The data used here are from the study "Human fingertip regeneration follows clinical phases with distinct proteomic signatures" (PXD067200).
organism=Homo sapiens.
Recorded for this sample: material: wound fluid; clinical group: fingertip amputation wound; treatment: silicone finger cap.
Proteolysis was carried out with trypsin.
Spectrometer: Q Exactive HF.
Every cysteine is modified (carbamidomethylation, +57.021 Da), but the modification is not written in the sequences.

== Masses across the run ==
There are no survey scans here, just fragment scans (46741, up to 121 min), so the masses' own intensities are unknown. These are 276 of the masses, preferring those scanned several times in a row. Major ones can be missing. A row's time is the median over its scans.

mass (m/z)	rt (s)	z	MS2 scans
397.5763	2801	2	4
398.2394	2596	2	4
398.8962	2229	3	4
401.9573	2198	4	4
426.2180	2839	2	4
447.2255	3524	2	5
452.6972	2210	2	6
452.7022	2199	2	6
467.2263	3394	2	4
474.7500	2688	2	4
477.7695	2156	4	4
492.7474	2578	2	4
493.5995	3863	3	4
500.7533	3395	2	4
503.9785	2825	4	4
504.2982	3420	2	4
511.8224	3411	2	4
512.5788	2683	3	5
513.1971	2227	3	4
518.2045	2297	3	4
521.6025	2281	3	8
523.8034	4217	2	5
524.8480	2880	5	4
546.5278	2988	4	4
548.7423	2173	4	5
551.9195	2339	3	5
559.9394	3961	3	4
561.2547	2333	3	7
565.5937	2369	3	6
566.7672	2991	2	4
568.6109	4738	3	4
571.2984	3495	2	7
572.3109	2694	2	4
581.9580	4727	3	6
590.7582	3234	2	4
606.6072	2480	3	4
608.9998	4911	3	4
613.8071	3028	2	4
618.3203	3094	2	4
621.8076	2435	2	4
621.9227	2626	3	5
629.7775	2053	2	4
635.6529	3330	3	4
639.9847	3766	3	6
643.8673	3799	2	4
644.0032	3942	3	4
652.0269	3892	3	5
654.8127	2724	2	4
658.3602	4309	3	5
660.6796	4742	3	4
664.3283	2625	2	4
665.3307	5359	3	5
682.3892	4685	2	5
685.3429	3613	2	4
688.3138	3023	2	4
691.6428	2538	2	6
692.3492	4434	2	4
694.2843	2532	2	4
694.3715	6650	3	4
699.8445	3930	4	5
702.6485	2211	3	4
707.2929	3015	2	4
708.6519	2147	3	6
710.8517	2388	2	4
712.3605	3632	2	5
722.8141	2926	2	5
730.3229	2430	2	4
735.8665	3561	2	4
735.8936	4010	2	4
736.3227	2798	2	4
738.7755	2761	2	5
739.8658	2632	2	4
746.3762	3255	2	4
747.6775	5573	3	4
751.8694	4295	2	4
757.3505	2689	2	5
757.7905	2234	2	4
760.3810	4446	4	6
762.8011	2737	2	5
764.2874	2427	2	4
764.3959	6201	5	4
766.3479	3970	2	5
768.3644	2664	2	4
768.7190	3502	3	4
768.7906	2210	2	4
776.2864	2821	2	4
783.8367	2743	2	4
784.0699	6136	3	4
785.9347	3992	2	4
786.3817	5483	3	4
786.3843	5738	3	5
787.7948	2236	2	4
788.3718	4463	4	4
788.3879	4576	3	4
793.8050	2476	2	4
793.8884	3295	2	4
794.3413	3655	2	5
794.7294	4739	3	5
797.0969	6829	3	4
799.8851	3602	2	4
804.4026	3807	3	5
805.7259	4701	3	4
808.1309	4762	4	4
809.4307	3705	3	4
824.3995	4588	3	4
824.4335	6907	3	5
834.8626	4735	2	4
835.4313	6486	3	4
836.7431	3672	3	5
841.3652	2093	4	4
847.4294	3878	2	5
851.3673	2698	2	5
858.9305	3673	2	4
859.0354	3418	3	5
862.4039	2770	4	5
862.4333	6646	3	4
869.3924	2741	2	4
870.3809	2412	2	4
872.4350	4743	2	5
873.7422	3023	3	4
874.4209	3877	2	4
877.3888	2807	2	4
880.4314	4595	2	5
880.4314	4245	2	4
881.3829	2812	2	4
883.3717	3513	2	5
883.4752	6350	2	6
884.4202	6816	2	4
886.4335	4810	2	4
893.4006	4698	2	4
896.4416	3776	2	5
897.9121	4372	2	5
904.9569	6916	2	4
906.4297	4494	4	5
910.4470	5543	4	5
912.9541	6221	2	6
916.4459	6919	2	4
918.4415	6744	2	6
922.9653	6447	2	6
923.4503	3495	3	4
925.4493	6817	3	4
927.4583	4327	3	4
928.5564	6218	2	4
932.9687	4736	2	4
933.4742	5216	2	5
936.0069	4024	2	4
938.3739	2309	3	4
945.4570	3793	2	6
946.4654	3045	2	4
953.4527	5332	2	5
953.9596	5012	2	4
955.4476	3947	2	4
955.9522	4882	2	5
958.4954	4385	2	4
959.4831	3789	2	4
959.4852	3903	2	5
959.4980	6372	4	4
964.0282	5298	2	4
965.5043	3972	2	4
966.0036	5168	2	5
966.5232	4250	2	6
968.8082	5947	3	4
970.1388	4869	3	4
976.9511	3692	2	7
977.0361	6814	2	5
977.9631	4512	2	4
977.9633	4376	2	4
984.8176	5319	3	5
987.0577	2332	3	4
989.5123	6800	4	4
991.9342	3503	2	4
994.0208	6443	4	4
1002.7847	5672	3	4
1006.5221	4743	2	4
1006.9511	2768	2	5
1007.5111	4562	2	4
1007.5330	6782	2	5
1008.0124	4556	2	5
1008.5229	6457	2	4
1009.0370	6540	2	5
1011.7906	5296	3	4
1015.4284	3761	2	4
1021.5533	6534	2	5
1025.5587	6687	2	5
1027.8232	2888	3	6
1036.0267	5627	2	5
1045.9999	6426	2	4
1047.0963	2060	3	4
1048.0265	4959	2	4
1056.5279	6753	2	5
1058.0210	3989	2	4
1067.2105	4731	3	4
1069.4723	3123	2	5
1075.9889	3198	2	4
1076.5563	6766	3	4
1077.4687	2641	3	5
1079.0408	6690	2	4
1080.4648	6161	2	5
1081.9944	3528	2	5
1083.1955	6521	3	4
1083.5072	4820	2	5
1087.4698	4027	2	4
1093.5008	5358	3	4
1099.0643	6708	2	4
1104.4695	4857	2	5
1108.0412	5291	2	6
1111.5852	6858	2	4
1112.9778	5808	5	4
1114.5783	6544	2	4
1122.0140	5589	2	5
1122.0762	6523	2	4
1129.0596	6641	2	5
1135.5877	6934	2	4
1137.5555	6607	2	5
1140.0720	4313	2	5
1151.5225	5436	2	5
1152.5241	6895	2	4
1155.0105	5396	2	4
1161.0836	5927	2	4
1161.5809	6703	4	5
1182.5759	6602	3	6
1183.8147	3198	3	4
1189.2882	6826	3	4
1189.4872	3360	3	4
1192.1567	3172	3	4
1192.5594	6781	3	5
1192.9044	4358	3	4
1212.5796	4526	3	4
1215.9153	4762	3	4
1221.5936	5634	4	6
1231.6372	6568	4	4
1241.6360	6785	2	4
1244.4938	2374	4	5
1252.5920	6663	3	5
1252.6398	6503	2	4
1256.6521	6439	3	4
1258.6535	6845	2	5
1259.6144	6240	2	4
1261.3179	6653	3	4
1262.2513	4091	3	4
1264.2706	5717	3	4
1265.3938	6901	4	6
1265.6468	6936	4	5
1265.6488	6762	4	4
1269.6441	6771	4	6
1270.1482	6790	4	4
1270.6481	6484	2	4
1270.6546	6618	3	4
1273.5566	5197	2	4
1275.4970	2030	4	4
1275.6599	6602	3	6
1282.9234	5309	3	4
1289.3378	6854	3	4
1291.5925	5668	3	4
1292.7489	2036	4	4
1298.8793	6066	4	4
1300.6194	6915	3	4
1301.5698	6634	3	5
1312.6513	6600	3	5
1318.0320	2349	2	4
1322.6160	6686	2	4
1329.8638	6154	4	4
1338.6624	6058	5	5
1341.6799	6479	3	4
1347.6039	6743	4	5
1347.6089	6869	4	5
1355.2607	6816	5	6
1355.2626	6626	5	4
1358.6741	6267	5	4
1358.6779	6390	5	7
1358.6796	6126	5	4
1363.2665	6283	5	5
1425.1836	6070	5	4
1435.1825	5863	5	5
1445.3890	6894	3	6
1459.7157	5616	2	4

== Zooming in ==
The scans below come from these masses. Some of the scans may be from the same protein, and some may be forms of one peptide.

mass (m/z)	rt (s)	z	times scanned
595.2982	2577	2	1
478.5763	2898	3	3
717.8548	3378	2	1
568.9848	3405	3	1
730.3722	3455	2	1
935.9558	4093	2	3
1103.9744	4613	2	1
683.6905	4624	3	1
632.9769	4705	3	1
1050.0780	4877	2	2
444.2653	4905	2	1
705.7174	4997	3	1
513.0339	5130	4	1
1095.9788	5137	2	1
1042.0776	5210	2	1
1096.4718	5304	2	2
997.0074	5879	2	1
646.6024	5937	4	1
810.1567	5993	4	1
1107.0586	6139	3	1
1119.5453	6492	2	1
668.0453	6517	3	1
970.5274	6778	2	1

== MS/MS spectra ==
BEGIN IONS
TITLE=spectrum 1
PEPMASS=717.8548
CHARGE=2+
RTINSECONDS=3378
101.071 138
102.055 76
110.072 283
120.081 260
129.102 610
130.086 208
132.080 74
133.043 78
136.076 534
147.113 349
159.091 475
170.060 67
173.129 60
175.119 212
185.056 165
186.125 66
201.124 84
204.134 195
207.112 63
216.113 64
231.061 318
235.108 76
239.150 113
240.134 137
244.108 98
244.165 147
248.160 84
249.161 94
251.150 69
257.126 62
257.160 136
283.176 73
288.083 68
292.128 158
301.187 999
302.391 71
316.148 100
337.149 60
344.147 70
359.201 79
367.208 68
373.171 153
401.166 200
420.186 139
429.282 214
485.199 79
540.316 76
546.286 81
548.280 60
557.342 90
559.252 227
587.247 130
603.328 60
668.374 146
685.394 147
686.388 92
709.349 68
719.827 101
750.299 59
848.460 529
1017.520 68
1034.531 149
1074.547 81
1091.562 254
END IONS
Annotated peaks:
147.113	y1 +K
204.134	y2 +G
301.187	y3 +P
429.282	y4 +K
557.342	y5 +Q
685.394	y6 +Q
848.460	y7 +Y
1034.531	y8 +W
1091.562	y9 +G
546.286	y9^2+
231.061	b2 +N(deam)D
344.147	b3 +L
401.166	b4 +G
587.247	b5 +W
750.299	b6 +Y
129.102	y1-H2O
130.086	y1-NH3
186.125	y2-H2O
283.176	y3-H2O
540.316	y5-NH3
668.374	y6-NH3
1017.520	y8-NH3
1074.547	y9-NH3
559.252	b9-NH3^2+
316.148	a3
373.171	a4
709.349	prec-NH3^2+
216.113	internal GW-CO
244.108	internal GW
257.126	internal QQ
257.160	internal QK
292.128	internal YQ
420.186	internal YQQ
548.280	internal YQQK
101.071	imm Q
136.076	imm Y
159.091	imm W
Call: N(deam)DLGWYQQKPGK
Assignment confidence: very strong
Source protein: Immunoglobulin kappa variable 1-17 (IGKV1-17, P01599) (or a close relative)

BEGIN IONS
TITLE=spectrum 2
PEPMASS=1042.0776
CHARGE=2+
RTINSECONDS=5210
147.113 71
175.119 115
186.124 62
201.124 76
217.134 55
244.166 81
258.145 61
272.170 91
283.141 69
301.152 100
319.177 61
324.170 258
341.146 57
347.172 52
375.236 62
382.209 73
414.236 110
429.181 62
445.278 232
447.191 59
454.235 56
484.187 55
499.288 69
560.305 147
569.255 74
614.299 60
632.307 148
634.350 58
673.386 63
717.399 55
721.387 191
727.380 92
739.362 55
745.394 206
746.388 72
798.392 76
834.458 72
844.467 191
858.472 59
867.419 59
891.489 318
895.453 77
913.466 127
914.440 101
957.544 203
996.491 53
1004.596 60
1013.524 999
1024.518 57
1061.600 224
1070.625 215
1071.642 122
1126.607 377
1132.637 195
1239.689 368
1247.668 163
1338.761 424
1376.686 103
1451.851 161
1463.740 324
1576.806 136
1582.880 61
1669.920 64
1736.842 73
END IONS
Annotated peaks:
147.113	y1 +K
445.278	y4 +GLQ
560.305	y5 +D
673.386	y6 +I
1013.524	y9 +PNE
1126.607	y10 +L
1239.689	y11 +L
1338.761	y12 +V
1451.851	y13 +I
1582.880	y14 +M
1669.920	y15 +S
186.124	b2 +GK
301.152	b3 +D
414.236	b4 +L
632.307	b6 +SM
745.394	b7 +I
844.467	b8 +V
957.544	b9 +L
1070.625	b10 +L
258.145	y2-NH3
996.491	y9-NH3
283.141	b3-H2O
614.299	b6-H2O
727.380	b7-H2O
717.399	a7
201.124	internal LS
341.146	internal PNE
447.191	internal DLSM
569.255	internal PNEID
Call: GKDLSMIVLLPNEIDGLQK
Assignment confidence: very strong
Source protein: Serpin B3 (SERPINB3, P29508) (or a close relative)
Probably co-isolated: AGAFCLSEDAGLGISSTASLR/2 at m/z 1042.01, with y1 175.119, b4 347.172, y3 375.236, y6 634.350, y7 721.387, y9 891.489, y11 1061.600, y12 1132.637, y13 1247.668, y15 1463.740, y17 1736.842

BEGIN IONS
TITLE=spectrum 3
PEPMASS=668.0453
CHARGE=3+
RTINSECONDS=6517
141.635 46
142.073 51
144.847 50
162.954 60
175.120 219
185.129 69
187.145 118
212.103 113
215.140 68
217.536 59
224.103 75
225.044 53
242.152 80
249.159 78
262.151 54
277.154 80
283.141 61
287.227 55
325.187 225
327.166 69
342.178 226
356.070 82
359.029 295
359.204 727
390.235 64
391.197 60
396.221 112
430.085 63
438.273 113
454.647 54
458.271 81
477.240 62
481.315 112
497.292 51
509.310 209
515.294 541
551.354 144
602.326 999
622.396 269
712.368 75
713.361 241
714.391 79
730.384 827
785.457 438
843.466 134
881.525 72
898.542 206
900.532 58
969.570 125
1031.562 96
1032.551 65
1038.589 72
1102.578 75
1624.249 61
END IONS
Annotated peaks:
175.120	y1 +R
262.151	y2 +S
359.204	y3 +P
458.271	y4 +V
515.294	y5 +G
602.326	y6 +S
730.384	y7 +Q
843.466	y8 +L
342.178	y3-NH3
712.368	y7-H2O
713.361	y7-NH3
242.152	internal LQ
249.159	internal IY-CO
277.154	internal IY
Call: APKRLIYAASSLQSGVPSR as its M+1 isotope
Assignment confidence: strong
Source protein: Immunoglobulin kappa variable 1-17 (IGKV1-17, P01599)

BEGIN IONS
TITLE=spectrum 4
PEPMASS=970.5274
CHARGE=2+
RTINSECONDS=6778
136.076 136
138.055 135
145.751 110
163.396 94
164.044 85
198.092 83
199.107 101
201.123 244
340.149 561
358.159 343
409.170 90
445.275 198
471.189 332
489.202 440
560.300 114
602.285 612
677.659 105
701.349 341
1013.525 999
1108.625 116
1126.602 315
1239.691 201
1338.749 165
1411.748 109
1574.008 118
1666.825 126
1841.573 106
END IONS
Compared with scan 2, the neutral mass is about 143.10 Da lighter. Recurring here: scan 2's y4, y5, y9, y10, y11 and y12. Shifted by that mass: that scan's b6 to 489.202 (b4 here), b7 to 602.285 (b5 here).
Annotated peaks:
445.275	y4
560.300	y5 +D
1013.525	y9
1126.602	y10 +L
1239.691	y11 +L
1338.749	y12 +V
358.159	b3 +(ac)-DLS
489.202	b4 +M
602.285	b5 +I
701.349	b6 +V
340.149	b3-H2O
471.189	b4-H2O
201.123	internal LS
Call: (ac)-DLSMIVLLPNEIDGLQK
Assignment confidence: strong
Source protein: Serpin B3 (SERPINB3, P29508) (or a close relative)

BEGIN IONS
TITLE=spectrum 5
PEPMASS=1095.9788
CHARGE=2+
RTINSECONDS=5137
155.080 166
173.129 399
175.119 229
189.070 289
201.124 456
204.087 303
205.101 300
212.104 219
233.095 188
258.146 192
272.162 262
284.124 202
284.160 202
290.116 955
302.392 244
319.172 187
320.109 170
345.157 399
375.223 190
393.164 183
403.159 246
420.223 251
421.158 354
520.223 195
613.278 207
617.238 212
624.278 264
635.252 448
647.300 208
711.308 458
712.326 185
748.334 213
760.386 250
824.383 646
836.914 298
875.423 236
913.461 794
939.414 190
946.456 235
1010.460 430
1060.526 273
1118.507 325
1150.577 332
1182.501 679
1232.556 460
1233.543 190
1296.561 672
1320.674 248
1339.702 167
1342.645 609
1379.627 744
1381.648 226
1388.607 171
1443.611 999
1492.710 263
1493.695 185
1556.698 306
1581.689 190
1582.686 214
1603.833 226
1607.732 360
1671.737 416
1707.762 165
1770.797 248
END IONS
Annotated peaks:
175.119	y1 +R
319.172	y3 +GS
420.223	y4 +T
624.278	y6 +GM(ox)
711.308	y7 +S
824.383	y8 +L
939.414	y9 +D
1010.460	y10 +A
1182.501	y12 +GD
1296.561	y13 +N
1443.611	y14 +F
1556.698	y15 +I
1671.737	y16 +D
1770.797	y17 +V
233.095	b2 +TM
290.116	b3 +G
421.158	b4 +M
520.223	b5 +V
635.252	b6 +D
748.334	b7 +I
875.423	y9-CH4SO
946.456	y10-CH4SO
1118.507	y12-CH4SO
1232.556	y13-CH4SO
1607.732	y16-CH4SO
617.238	b6-H2O
205.101	a2
393.164	a4
173.129	internal LS-CO
189.070	internal MG
201.124	internal LS
258.146	internal LSG
320.109	internal MGM
Call: TMGMVDIFNGDADLSGM(ox)TGSR
Assignment confidence: very strong
Source protein: Serpin B3 (SERPINB3, P29508)

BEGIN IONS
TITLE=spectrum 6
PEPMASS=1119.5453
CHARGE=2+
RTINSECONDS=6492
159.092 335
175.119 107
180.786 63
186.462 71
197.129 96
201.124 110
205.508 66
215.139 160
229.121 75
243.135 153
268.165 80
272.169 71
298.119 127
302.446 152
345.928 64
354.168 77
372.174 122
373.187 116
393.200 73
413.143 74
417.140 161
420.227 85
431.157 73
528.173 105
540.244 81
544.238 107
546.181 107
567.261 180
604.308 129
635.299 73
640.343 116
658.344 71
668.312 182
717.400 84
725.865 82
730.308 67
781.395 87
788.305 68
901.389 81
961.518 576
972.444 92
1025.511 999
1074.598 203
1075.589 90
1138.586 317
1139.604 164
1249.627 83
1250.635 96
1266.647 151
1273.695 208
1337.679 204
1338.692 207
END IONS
Annotated peaks:
420.227	y3 +CIK
567.261	y4 +M(ox)
668.312	y5 +T
781.395	y6 +L
1025.511	y8 +PF
1138.586	y9 +L
1266.647	y10 +Q
1337.679	y11 +A
243.135	b2 +EI
372.174	b3 +E
788.305	b6 +WDD
901.389	b7 +L
972.444	b8 +A
604.308	y5-CH4SO
961.518	y8-CH4SO
1074.598	y9-CH4SO
1249.627	y10-NH3
1273.695	y11-CH4SO
354.168	b3-H2O
540.244	b4-H2O
215.139	a2
413.143	internal EWD-H2O
417.140	internal WDD
431.157	internal EWD
544.238	internal IEWD
546.181	internal EWDD
159.092	imm W
1250.635	y10-NH3 isotope
1338.692	y11 isotope
Call: EIEWDDLAQLPFLTM(ox)CIK
Assignment confidence: strong
Alternatives: EIEWDDLAQLPFLTM(ox)CLK [very weak]
The sequence fits with Ile and with Leu.
Source protein: Cytochrome P450 4F3 (CYP4F3, Q08477) (or a close relative)

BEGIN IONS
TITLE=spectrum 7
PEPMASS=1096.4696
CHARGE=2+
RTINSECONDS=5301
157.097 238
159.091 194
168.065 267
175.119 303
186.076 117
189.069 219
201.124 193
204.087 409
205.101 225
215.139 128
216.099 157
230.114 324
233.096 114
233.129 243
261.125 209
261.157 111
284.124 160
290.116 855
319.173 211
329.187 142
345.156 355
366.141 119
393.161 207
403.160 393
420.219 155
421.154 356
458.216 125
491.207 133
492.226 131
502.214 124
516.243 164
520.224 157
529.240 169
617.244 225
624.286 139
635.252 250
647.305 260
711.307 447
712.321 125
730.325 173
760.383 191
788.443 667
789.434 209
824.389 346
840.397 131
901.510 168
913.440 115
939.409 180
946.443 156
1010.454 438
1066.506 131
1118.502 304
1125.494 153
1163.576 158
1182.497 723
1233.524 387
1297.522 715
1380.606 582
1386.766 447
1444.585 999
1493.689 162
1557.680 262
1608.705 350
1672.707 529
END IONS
Compared with scan 5, this peptide measures about 0.98 Da heavier. The peaks in common include scan 5's b6, y1, y3, y4, y7, y8, y9 and y10. Shifted by that mass: that scan's y13 to 1297.522, y14 to 1444.585, y15 to 1557.680, y16 to 1672.707.
Annotated peaks:
175.119	y1 +R
319.173	y3 +GS
420.219	y4 +T
711.307	y7 +SGM(ox)
824.389	y8 +L
939.409	y9 +D
1010.454	y10 +A
1125.494	y11 +D
1297.522	y13 +N(deam)G
1444.585	y14 +F
1557.680	y15 +I
1672.707	y16 +D
233.096	b2 +TM
290.116	b3 +G
421.154	b4 +M
520.224	b5 +V
635.252	b6 +D
647.305	y7-CH4SO
1118.502	y12-CH4SO
1233.524	y13-CH4SO
1380.606	y14-CH4SO
1493.689	y15-CH4SO
1608.705	y16-CH4SO
502.214	b5-H2O
617.244	b6-H2O
730.325	b7-H2O
205.101	a2
393.161	a4
492.226	a5
189.069	internal MG
201.124	internal LS
261.157	internal IF
403.160	internal GMVD
Call: TMGMVDIFN(deam)GDADLSGM(ox)TGSR
Assignment confidence: very strong
Source protein: Serpin B3 (SERPINB3, P29508)

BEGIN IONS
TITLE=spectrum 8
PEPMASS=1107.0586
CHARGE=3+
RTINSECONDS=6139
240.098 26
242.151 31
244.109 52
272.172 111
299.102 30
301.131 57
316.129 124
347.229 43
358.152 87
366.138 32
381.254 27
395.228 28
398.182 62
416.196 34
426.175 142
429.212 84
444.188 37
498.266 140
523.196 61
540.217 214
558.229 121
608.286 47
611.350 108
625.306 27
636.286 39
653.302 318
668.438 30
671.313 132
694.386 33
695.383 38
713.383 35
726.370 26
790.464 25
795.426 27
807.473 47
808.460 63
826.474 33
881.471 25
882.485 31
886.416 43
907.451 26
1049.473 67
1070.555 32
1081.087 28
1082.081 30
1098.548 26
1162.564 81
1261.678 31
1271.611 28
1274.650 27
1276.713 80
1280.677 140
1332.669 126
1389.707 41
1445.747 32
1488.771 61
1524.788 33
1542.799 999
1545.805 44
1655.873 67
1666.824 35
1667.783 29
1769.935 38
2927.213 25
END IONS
Annotated peaks: none
Call: not identified

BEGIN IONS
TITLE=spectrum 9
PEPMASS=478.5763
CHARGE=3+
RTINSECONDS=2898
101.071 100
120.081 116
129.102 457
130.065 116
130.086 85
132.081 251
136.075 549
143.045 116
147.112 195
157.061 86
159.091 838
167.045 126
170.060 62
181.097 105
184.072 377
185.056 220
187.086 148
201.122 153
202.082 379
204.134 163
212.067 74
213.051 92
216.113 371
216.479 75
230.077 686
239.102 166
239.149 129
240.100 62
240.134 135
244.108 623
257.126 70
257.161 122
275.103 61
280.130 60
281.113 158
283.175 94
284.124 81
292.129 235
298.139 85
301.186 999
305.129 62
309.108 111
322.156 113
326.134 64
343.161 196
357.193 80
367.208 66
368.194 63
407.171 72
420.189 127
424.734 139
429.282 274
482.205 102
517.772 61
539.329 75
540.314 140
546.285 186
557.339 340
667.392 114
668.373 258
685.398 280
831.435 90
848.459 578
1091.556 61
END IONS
Relative to scan 1, this peptide measures about 0.99 Da lighter. Shared peaks include scan 1's y2, y3, y4, y5, y6, y7, y9 and y9^2+. Moved by the same mass: that scan's b2 to 230.077, b3 to 343.161.
Annotated peaks:
147.112	y1 +K
204.134	y2 +G
301.186	y3 +P
429.282	y4 +K
557.339	y5 +Q
685.398	y6 +Q
848.459	y7 +Y
424.734	y7^2+
517.772	y8^2+ +W
1091.556	y9 +G
546.285	y9^2+
230.077	b2 +ND
343.161	b3 +L
129.102	y1-H2O
130.086	y1-NH3
283.175	y3-H2O
540.314	y5-NH3
668.373	y6-NH3
831.435	y7-NH3
212.067	b2-H2O
213.051	b2-NH3
326.134	b3-NH3
202.082	a2
216.113	internal GW-CO
244.108	internal GW
257.126	internal QQ
257.161	internal QK
292.129	internal YQ
357.193	internal LGW
407.171	internal GWY
420.189	internal YQQ
101.071	imm Q
136.075	imm Y
159.091	imm W
Call: NDLGWYQQKPGK
Assignment confidence: very strong
Source protein: Immunoglobulin kappa variable 1-17 (IGKV1-17, P01599) (or a close relative)

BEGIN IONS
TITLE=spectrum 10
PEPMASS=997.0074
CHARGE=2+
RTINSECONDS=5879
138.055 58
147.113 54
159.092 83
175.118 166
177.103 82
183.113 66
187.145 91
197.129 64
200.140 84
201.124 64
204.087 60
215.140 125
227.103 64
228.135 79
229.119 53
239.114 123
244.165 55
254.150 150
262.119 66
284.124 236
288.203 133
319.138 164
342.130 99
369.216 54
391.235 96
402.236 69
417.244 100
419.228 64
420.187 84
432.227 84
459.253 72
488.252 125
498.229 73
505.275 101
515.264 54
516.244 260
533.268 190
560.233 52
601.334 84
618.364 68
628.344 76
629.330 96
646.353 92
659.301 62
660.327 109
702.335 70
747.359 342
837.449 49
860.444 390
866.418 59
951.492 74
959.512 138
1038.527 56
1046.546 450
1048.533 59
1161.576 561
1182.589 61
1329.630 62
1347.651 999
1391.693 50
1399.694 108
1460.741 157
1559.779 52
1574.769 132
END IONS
Annotated peaks:
175.118	y1 +R
288.203	y2 +I
417.244	y3 +E
660.327	y5 +NE
747.359	y6 +S
860.444	y7 +L
959.512	y8 +V
1046.546	y9 +S
1161.576	y10 +D
1347.651	y11 +W
1460.741	y12 +I
1574.769	y13 +N
215.140	b2 +LT
419.228	b4 +GF
533.268	b5 +N
646.353	b6 +I
1329.630	y11-H2O
197.129	b2-H2O
254.150	b3-H2O
515.264	b5-H2O
516.244	b5-NH3
628.344	b6-H2O
629.330	b6-NH3
187.145	a2
244.165	a3
391.235	a4
505.275	a5
618.364	a6
183.113	internal LS-H2O
200.140	internal NI-CO
201.124	internal LS
228.135	internal NI
262.119	internal FN
319.138	internal GFN
420.187	internal TGFN
159.092	imm W
Call: LTGFNIWDSVLSNEEIR
Assignment confidence: very strong
Source protein: Pentraxin-related protein PTX3 (PTX3, P26022)

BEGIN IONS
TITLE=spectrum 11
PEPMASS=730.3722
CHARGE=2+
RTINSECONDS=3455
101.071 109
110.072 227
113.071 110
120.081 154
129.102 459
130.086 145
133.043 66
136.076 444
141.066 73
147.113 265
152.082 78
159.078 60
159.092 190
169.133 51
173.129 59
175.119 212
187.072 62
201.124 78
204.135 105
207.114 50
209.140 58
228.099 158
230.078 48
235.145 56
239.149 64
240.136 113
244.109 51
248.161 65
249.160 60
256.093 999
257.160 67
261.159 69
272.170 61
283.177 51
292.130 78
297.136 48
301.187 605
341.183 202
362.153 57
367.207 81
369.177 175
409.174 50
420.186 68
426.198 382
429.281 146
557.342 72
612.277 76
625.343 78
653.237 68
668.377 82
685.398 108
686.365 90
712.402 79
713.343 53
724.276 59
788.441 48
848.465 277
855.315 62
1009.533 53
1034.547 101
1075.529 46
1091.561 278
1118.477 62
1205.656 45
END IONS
Relative to scan 9, the neutral mass is about 26.02 Da heavier. The peaks in common include that scan's y1, y2, y3, y4, y5, y6, y7 and y9. Moved by the same mass: scan 9's b2 to 256.093, b3 to 369.177.
Annotated peaks:
147.113	y1 +K
204.135	y2 +G
301.187	y3 +P
429.281	y4 +K
557.342	y5 +Q
685.398	y6 +Q
848.465	y7 +Y
1034.547	y8 +W
1091.561	y9 +G
141.066	b1 +(+26)-N
256.093	b2 +D
369.177	b3 +L
426.198	b4 +G
612.277	b5 +W
129.102	y1-H2O
130.086	y1-NH3
283.177	y3-H2O
668.377	y6-NH3
409.174	b4-NH3
113.071	a1
228.099	a2
341.183	a3
244.109	internal GW
257.160	internal QK
292.130	internal YQ
420.186	internal YQQ
101.071	imm Q
136.076	imm Y
159.092	imm W
Call: (+26)-NDLGWYQQKPGK
Assignment confidence: strong
Source protein: Immunoglobulin kappa variable 1-17 (IGKV1-17, P01599) (or a close relative)

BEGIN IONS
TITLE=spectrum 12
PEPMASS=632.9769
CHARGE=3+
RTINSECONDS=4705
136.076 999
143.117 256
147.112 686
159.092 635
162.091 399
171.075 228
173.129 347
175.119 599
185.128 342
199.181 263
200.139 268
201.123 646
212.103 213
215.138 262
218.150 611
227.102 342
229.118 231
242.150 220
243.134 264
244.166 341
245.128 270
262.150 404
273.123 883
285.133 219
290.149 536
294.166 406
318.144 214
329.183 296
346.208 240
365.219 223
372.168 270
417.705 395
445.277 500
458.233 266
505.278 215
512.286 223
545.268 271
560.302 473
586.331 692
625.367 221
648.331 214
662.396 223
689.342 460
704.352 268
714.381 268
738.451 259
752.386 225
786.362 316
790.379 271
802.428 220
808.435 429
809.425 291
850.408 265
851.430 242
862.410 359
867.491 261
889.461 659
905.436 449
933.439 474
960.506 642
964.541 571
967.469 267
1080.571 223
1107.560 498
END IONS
Annotated peaks:
147.112	y1 +K
218.150	y2 +A
346.208	y3 +Q
445.277	y4 +V
560.302	y5 +D
689.342	y6 +E
802.428	y7 +L
889.461	y8 +S
960.506	y9 +A
1107.560	y10 +F
790.379	y14^2+
318.144	b2 +(+26)-QY
200.139	y2-H2O
201.123	y2-NH3
329.183	y3-NH3
290.149	a2
372.168	internal SFH
136.076	imm Y
Call: (+26)-QYTSFHFASLEDVQAK
Assignment confidence: strong
Source protein: Serpin B3 (SERPINB3, P29508)

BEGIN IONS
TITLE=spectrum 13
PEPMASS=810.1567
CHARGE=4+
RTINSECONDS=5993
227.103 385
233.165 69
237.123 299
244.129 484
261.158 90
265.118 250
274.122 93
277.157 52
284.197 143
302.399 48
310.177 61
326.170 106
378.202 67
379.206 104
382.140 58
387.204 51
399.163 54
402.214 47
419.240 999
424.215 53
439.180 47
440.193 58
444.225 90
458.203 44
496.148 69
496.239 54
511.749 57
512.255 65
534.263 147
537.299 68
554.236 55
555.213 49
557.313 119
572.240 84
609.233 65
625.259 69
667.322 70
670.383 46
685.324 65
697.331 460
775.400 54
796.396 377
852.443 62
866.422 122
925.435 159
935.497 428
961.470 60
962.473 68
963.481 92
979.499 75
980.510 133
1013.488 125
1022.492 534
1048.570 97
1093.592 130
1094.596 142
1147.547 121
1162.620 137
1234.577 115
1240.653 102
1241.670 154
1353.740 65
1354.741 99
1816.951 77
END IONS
Annotated peaks:
419.240	y3 +PFR
534.263	y4 +D
697.331	y5 +Y
796.396	y6 +V
925.435	y7 +E
1022.492	y8 +P
511.749	y8^2+
1234.577	y10 +PD
284.197	b3 +GII
444.225	b4 +C
557.313	b5 +L
775.400	b14^2+
1816.951	b17 +PAV
402.214	y3-NH3
326.170	internal PEV
387.204	internal IIC
399.163	internal WPD
439.180	internal PDPE
512.255	y8^2+ isotope
Call: GIICLISVFGTHHNPAVWPDPEVYDPFR as its M+1 isotope
Assignment confidence: strong
Source protein: Cytochrome P450 4F3 (CYP4F3, Q08477) (or a close relative)

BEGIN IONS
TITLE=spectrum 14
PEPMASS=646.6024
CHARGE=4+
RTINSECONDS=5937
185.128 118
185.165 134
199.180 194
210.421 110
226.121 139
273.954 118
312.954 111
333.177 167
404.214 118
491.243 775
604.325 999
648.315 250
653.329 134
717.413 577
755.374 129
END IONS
Annotated peaks:
333.177	y3 +GEK
404.214	y4 +A
491.243	y5 +S
604.325	y6 +L
717.413	y7 +L
653.329	b5
226.121	b2-H2O
Call: DKVFYSFLKPWLGDGLLLSAGEK
Assignment confidence: strong
Source protein: Cytochrome P450 4F3 (CYP4F3, Q08477)

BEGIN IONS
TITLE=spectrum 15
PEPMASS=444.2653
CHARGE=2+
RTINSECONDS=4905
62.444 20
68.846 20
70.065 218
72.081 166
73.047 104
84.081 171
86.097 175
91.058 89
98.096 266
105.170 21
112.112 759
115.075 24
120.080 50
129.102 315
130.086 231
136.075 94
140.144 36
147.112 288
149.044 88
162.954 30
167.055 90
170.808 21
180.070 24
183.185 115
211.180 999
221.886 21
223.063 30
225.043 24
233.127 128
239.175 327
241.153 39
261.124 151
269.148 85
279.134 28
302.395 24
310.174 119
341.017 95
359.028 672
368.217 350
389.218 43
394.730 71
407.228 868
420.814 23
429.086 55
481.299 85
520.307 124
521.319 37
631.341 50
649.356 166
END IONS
Annotated peaks:
147.112	y1 +K
310.174	y2 +Y
407.228	y3 +P
520.307	y4 +I
649.356	y5 +E
239.175	b2 +(+26)-VL
368.217	b3 +E
481.299	b4 +I
129.102	y1-H2O
130.086	y1-NH3
389.218	y3-H2O
631.341	y5-H2O
98.096	a1
211.180	a2
233.127	internal PY-CO
261.124	internal PY
70.065	imm P
72.081	imm V
84.081	imm K-NH3
86.097	imm L/I
136.075	imm Y
Call: (+26)-VLEIPYK
Assignment confidence: strong
Source protein: Serpin B3 (SERPINB3, P29508) (or a close relative)

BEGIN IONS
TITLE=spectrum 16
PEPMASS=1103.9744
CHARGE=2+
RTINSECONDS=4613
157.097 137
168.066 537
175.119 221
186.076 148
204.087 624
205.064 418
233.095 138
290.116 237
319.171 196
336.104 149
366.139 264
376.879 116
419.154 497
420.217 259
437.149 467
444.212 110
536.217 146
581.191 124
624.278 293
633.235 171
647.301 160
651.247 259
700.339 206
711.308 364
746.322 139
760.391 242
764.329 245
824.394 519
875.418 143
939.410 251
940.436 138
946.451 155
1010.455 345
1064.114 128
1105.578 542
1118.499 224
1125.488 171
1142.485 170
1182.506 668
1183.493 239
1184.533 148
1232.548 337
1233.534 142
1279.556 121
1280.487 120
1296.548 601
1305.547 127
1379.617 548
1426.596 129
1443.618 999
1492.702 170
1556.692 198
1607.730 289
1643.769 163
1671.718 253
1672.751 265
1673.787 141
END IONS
Compared with scan 5, the neutral mass is about 15.99 Da heavier. The peaks in common include that scan's y8, y9, y10, y12, y13, y14, y15 and y16. Shifted by that mass: scan 5's b4 to 437.149, b5 to 536.217, b6 to 651.247, b7 to 764.329.
Annotated peaks:
175.119	y1 +R
319.171	y3 +GS
420.217	y4 +T
624.278	y6 +GM(ox)
711.308	y7 +S
824.394	y8 +L
939.410	y9 +D
1010.455	y10 +A
1125.488	y11 +D
1182.506	y12 +G
1296.548	y13 +N
1443.618	y14 +F
1556.692	y15 +I
1671.718	y16 +D
233.095	b2 +TM
290.116	b3 +G
437.149	b4 +M(ox)
536.217	b5 +V
651.247	b6 +D
764.329	b7 +I
760.391	y8-CH4SO
875.418	y9-CH4SO
946.451	y10-CH4SO
1118.499	y12-CH4SO
1232.548	y13-CH4SO
1379.617	y14-CH4SO
1426.596	y14-NH3
1492.702	y15-CH4SO
1607.730	y16-CH4SO
633.235	b6-H2O
746.322	b7-H2O
205.064	internal GM(ox)
336.104	internal MGM(ox)
Call: TMGM(ox)VDIFNGDADLSGM(ox)TGSR
Assignment confidence: very strong
Source protein: Serpin B3 (SERPINB3, P29508)

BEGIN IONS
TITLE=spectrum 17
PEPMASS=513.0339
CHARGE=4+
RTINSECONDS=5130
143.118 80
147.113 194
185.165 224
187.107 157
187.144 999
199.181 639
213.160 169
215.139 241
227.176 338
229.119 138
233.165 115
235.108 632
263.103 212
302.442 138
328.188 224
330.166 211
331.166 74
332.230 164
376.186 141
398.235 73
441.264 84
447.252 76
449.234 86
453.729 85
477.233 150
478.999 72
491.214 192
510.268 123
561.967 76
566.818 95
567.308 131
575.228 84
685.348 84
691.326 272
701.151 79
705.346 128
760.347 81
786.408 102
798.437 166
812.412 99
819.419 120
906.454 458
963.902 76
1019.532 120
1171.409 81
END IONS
Annotated peaks:
147.113	y1 +K
332.230	y3 +GK
447.252	y4 +D
691.326	y6 +DE
819.419	y7 +K
906.454	y8 +S
453.729	y8^2+
1019.532	y9 +L
510.268	y9^2+
566.818	y10^2+ +L
215.139	b2 +TL
330.166	b3 +D
477.233	b4 +F
705.346	b6 +ID
786.408	b7-H2O
187.144	a2
185.165	internal VL-CO
199.181	internal LL-CO
213.160	internal VL
227.176	internal LL
229.119	internal LD
235.108	internal DF-CO
263.103	internal DF
328.188	internal IDV
376.186	internal LDF
491.214	internal DFID
Call: TLDFIDVLLLSKDEDGKK
Assignment confidence: very strong
Source protein: Cytochrome P450 4F3 (CYP4F3, Q08477) (or a close relative)

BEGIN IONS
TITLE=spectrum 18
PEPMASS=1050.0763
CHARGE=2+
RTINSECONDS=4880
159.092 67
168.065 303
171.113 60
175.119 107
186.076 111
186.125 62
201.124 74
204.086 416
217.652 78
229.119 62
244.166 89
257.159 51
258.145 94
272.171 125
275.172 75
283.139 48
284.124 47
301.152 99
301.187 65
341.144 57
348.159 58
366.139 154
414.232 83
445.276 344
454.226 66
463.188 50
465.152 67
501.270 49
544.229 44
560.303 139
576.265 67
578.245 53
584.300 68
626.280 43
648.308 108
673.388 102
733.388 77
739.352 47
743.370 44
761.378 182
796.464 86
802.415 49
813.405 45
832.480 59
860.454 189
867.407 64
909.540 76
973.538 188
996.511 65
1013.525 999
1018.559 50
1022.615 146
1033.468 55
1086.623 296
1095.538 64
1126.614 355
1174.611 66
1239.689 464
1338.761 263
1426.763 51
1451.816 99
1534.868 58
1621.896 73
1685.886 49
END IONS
Relative to scan 2, this peptide measures about 16.00 Da heavier. The peaks in common include scan 2's b4, y4, y5, y6, y9, y10, y11 and y12. Shifted by that mass: scan 2's b6 to 648.308, b7 to 761.378, b8 to 860.454, b9 to 973.538, b10 to 1086.623.
Annotated peaks:
275.172	y2 +QK
445.276	y4 +GL
560.303	y5 +D
673.388	y6 +I
802.415	y7 +E
1013.525	y9 +PN
1126.614	y10 +L
1239.689	y11 +L
1338.761	y12 +V
1685.886	y15 +SM(ox)I
186.125	b2 +GK
301.152	b3 +D
414.232	b4 +L
501.270	b5 +S
648.308	b6 +M(ox)
761.378	b7 +I
860.454	b8 +V
973.538	b9 +L
1086.623	b10 +L
1426.763	b13 +PNE
257.159	y2-H2O
258.145	y2-NH3
996.511	y9-NH3
283.139	b3-H2O
284.124	b3-NH3
584.300	b6-CH4SO
743.370	b7-H2O
909.540	b9-CH4SO
733.388	a7
171.113	internal GL
201.124	internal LS
229.119	internal DL
341.144	internal PNE
348.159	internal LSM(ox)
454.226	internal LPNE
463.188	internal DLSM(ox)
626.280	internal PNEIDG
Call: GKDLSM(ox)IVLLPNEIDGLQK
Assignment confidence: very strong
Source protein: Serpin B3 (SERPINB3, P29508) (or a close relative)

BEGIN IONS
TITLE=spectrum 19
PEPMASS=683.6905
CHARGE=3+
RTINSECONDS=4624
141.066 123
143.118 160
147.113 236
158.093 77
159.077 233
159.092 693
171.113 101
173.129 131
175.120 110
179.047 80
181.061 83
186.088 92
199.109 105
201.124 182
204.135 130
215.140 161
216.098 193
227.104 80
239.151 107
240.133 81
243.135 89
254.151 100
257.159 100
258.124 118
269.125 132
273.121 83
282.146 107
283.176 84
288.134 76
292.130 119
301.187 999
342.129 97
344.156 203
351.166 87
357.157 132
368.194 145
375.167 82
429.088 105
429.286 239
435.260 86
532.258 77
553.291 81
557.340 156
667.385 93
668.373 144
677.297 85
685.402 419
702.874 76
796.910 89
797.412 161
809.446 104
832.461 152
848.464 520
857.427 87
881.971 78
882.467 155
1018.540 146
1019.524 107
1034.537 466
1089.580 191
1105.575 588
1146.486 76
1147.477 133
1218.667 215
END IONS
Annotated peaks:
147.113	y1 +K
204.135	y2 +G
301.187	y3 +P
429.286	y4 +K
557.340	y5 +Q
685.402	y6 +Q
848.464	y7 +Y
1034.537	y8 +W
159.077	b2 +AS
344.156	b4 +QG
283.176	y3-H2O
668.373	y6-NH3
141.066	b2-H2O
269.125	b3-H2O
143.118	internal GI-CO
158.093	internal QG-CO
171.113	internal GI
186.088	internal QG
216.098	internal SQ
257.159	internal QK
273.121	internal SQG
292.130	internal YQ
159.092	imm W
Call: ASQGIRNDLGWYQQKPGK as its M+3 isotope
Assignment confidence: strong
Alternatives: ASQGIRN(deam)DLGWYQQKPGK as its M+2 isotope [very weak]
A deamidated peptide is hard to tell from a heavier isotope of the unmodified one.
Source protein: Immunoglobulin kappa variable 1-17 (IGKV1-17, P01599) (or a close relative)

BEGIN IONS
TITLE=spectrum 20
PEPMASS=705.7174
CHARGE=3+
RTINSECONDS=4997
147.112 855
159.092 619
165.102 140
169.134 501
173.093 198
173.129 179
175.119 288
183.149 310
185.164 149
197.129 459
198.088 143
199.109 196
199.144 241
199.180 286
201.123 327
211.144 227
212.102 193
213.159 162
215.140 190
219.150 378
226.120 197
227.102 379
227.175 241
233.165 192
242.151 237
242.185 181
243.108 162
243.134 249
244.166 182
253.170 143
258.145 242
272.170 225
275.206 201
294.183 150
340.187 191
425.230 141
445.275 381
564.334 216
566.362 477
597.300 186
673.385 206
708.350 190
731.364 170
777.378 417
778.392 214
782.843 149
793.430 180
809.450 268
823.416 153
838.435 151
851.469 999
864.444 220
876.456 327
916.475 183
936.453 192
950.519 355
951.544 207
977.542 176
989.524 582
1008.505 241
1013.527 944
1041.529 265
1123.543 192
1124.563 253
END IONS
Relative to scan 2, the neutral mass is about 31.99 Da heavier. Recurring here: that scan's y1, y4, y6 and y9. Shifted by that mass: that scan's b7 to 777.378, b8 to 876.456, b9 to 989.524.
Annotated peaks:
147.112	y1 +K
445.275	y4 +GLQ
673.385	y6 +ID
916.475	y8 +NE
1013.527	y9 +P
851.469	y15^2+
777.378	b7
876.456	b8 +V
989.524	b9 +L
864.444	b16^2+
258.145	y2-NH3
199.109	b4-NH3^2+
Call: GKDLSM(diox)IVLLPNEIDGLQK
Assignment confidence: strong
Source protein: Serpin B3 (SERPINB3, P29508) (or a close relative)

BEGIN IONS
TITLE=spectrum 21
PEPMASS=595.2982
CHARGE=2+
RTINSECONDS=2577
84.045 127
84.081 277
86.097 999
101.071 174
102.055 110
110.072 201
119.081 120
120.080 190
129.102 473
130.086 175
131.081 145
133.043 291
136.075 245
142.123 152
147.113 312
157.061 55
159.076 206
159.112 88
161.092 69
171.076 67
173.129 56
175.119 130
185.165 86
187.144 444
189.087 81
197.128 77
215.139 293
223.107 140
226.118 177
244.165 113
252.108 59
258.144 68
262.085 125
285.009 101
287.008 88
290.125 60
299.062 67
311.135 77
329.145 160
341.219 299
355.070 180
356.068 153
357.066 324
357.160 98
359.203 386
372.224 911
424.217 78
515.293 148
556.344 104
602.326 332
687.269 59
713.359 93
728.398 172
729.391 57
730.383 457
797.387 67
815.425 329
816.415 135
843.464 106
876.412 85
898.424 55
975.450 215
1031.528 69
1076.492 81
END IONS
Annotated peaks:
372.224	y3 +PKQ
556.344	y5 +AL
728.398	y7 +GD
815.425	y8 +S
975.450	y9 +C
1076.492	y10 +T
215.139	b2 +IT
258.144	y2-NH3
197.128	b2-H2O
357.160	b3-H2O
687.269	b7-H2O
187.144	a2
84.045	imm Q-NH3
84.081	imm K-NH3
86.097	imm L/I
101.071	imm Q
133.043	imm C(cam)
Call: ITCSGDALPKQ
Assignment confidence: very strong
Source protein: Immunoglobulin lambda variable 3-25 (IGLV3-25, P01717)

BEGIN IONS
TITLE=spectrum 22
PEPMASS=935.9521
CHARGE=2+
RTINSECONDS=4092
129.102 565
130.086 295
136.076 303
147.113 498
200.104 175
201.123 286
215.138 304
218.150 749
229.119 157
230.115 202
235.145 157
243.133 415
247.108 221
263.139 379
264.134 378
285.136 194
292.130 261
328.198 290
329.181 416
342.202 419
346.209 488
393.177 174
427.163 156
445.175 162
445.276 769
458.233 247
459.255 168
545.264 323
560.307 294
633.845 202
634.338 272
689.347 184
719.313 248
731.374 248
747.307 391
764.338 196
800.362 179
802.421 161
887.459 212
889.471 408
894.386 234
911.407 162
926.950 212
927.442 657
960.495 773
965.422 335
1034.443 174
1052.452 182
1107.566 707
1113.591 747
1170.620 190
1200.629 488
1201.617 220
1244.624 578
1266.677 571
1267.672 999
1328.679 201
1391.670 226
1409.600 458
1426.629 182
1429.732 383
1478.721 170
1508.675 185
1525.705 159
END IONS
Compared with scan 12, the neutral mass is about 26.02 Da lighter. Shared peaks include scan 12's y3, y4, y5, y6, y7, y8, y9 and y10. Shifted by that mass: scan 12's b2 to 292.130.
Annotated peaks:
147.113	y1 +K
218.150	y2 +A
346.209	y3 +Q
445.276	y4 +V
560.307	y5 +D
689.347	y6 +E
802.421	y7 +L
889.471	y8 +S
960.495	y9 +A
1107.566	y10 +F
1244.624	y11 +H
1478.721	y13 +SF
292.130	b2 +QY
393.177	b3 +T
764.338	b6 +SFH
911.407	b7 +F
1426.629	b12
1525.705	b13 +V
129.102	y1-H2O
130.086	y1-NH3
201.123	y2-NH3
328.198	y3-H2O
329.181	y3-NH3
747.307	b6-NH3
894.386	b7-NH3
965.422	b8-NH3
1052.452	b9-NH3
1409.600	b12-NH3
1508.675	b13-NH3
264.134	a2
926.950	prec-H2O^2+
927.442	prec-NH3^2+
200.104	internal QA
215.138	internal LE-CO
243.133	internal LE
285.136	internal FH
136.076	imm Y
Call: QYTSFHFASLEDVQAK
Assignment confidence: very strong
Source protein: Serpin B3 (SERPINB3, P29508)

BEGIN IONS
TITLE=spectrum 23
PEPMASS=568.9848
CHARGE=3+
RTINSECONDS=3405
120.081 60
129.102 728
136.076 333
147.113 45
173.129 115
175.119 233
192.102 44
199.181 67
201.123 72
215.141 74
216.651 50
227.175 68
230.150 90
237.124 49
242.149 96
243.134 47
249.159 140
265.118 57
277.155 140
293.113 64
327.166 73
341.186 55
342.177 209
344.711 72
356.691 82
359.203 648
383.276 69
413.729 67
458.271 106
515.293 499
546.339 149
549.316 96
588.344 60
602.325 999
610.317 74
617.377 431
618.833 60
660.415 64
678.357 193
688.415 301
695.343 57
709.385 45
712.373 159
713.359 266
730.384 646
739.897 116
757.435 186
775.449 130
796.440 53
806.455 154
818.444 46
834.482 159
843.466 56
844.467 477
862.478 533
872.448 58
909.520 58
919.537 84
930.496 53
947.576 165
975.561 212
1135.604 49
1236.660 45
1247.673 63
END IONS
Annotated peaks:
175.119	y1 +R
359.203	y3 +PS
458.271	y4 +V
515.293	y5 +G
602.325	y6 +S
730.384	y7 +Q
843.466	y8 +L
930.496	y9 +S
383.276	b3 +RLI
546.339	b4 +Y
617.377	b5 +A
688.415	b6 +A
344.711	b6^2+
775.449	b7 +S
862.478	b8 +S
975.561	b9 +L
1247.673	b12 +QSG
342.177	y3-NH3
712.373	y7-H2O
713.359	y7-NH3
356.691	y7-H2O^2+
413.729	y8-NH3^2+
757.435	b7-H2O
844.467	b8-H2O
660.415	a6
834.482	a8
173.129	internal SL-CO
199.181	internal LI-CO
201.123	internal SL
227.175	internal LI
242.149	internal LQ
249.159	internal IY-CO
277.155	internal IY
136.076	imm Y
Call: RLIYAASSLQSGVPSR
Assignment confidence: very strong
Source protein: Immunoglobulin kappa variable 1-17 (IGKV1-17, P01599)
Probably co-isolated: TKELTSELKENFIR/3 at m/z 569.98, with b2 230.150, y4 549.316, y5 678.357, y6 806.455, y7 919.537, y9 1135.604, y10 1236.660

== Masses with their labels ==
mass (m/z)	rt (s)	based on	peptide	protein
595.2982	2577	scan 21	ITCSGDALPKQ	IGLV3-25
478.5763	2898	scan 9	NDLGWYQQKPGK	IGKV1-17 (or a close relative)
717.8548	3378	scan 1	N(deam)DLGWYQQKPGK	IGKV1-17 (or a close relative)
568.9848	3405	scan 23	RLIYAASSLQSGVPSR	IGKV1-17
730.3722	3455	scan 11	(+26)-NDLGWYQQKPGK	IGKV1-17 (or a close relative)
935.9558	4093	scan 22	QYTSFHFASLEDVQAK	SERPINB3
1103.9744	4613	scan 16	TMGM(ox)VDIFNGDADLSGM(ox)TGSR	SERPINB3
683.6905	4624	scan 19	ASQGIRNDLGWYQQKPGK as its M+3 isotope	IGKV1-17 (or a close relative)
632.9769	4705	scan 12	(+26)-QYTSFHFASLEDVQAK	SERPINB3
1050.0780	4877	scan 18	GKDLSM(ox)IVLLPNEIDGLQK	SERPINB3 (or a close relative)
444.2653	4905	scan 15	(+26)-VLEIPYK	SERPINB3 (or a close relative)
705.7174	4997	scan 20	GKDLSM(diox)IVLLPNEIDGLQK	SERPINB3 (or a close relative)
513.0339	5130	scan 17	TLDFIDVLLLSKDEDGKK	CYP4F3 (or a close relative)
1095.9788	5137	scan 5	TMGMVDIFNGDADLSGM(ox)TGSR	SERPINB3
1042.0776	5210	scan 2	GKDLSMIVLLPNEIDGLQK	SERPINB3 (or a close relative)
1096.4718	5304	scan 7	TMGMVDIFN(deam)GDADLSGM(ox)TGSR	SERPINB3
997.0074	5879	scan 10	LTGFNIWDSVLSNEEIR	PTX3
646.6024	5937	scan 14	DKVFYSFLKPWLGDGLLLSAGEK	CYP4F3
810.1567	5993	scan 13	GIICLISVFGTHHNPAVWPDPEVYDPFR as its M+1 isotope	CYP4F3 (or a close relative)
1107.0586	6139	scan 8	unassigned	-
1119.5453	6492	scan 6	EIEWDDLAQLPFLTM(ox)CIK	CYP4F3 (or a close relative)
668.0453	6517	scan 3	APKRLIYAASSLQSGVPSR as its M+1 isotope	IGKV1-17
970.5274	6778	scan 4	(ac)-DLSMIVLLPNEIDGLQK	SERPINB3 (or a close relative)

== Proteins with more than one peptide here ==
- Scans 1, 3, 9, 11, 19 and 23: 4 peptides of Immunoglobulin kappa variable 1-17 (IGKV1-17, P01599). These scans cover residues 47-83 of its 117 residues. 2 of the peptides could also come from a close relative.
- Scans 2, 4, 5, 7, 12, 15, 16, 18, 20 and 22: 5 peptides of Serpin B3 (SERPINB3, P29508). These scans cover residues 215-256 and 301-321 of its 390 residues. 3 of the peptides could also come from a close relative.
- Scans 6, 13, 14 and 17: 4 peptides of Cytochrome P450 4F3 (CYP4F3, Q08477). These scans cover residues 121-143, 295-312, 369-386 and 417-444 of its 520 residues. 3 of the peptides could also come from a close relative.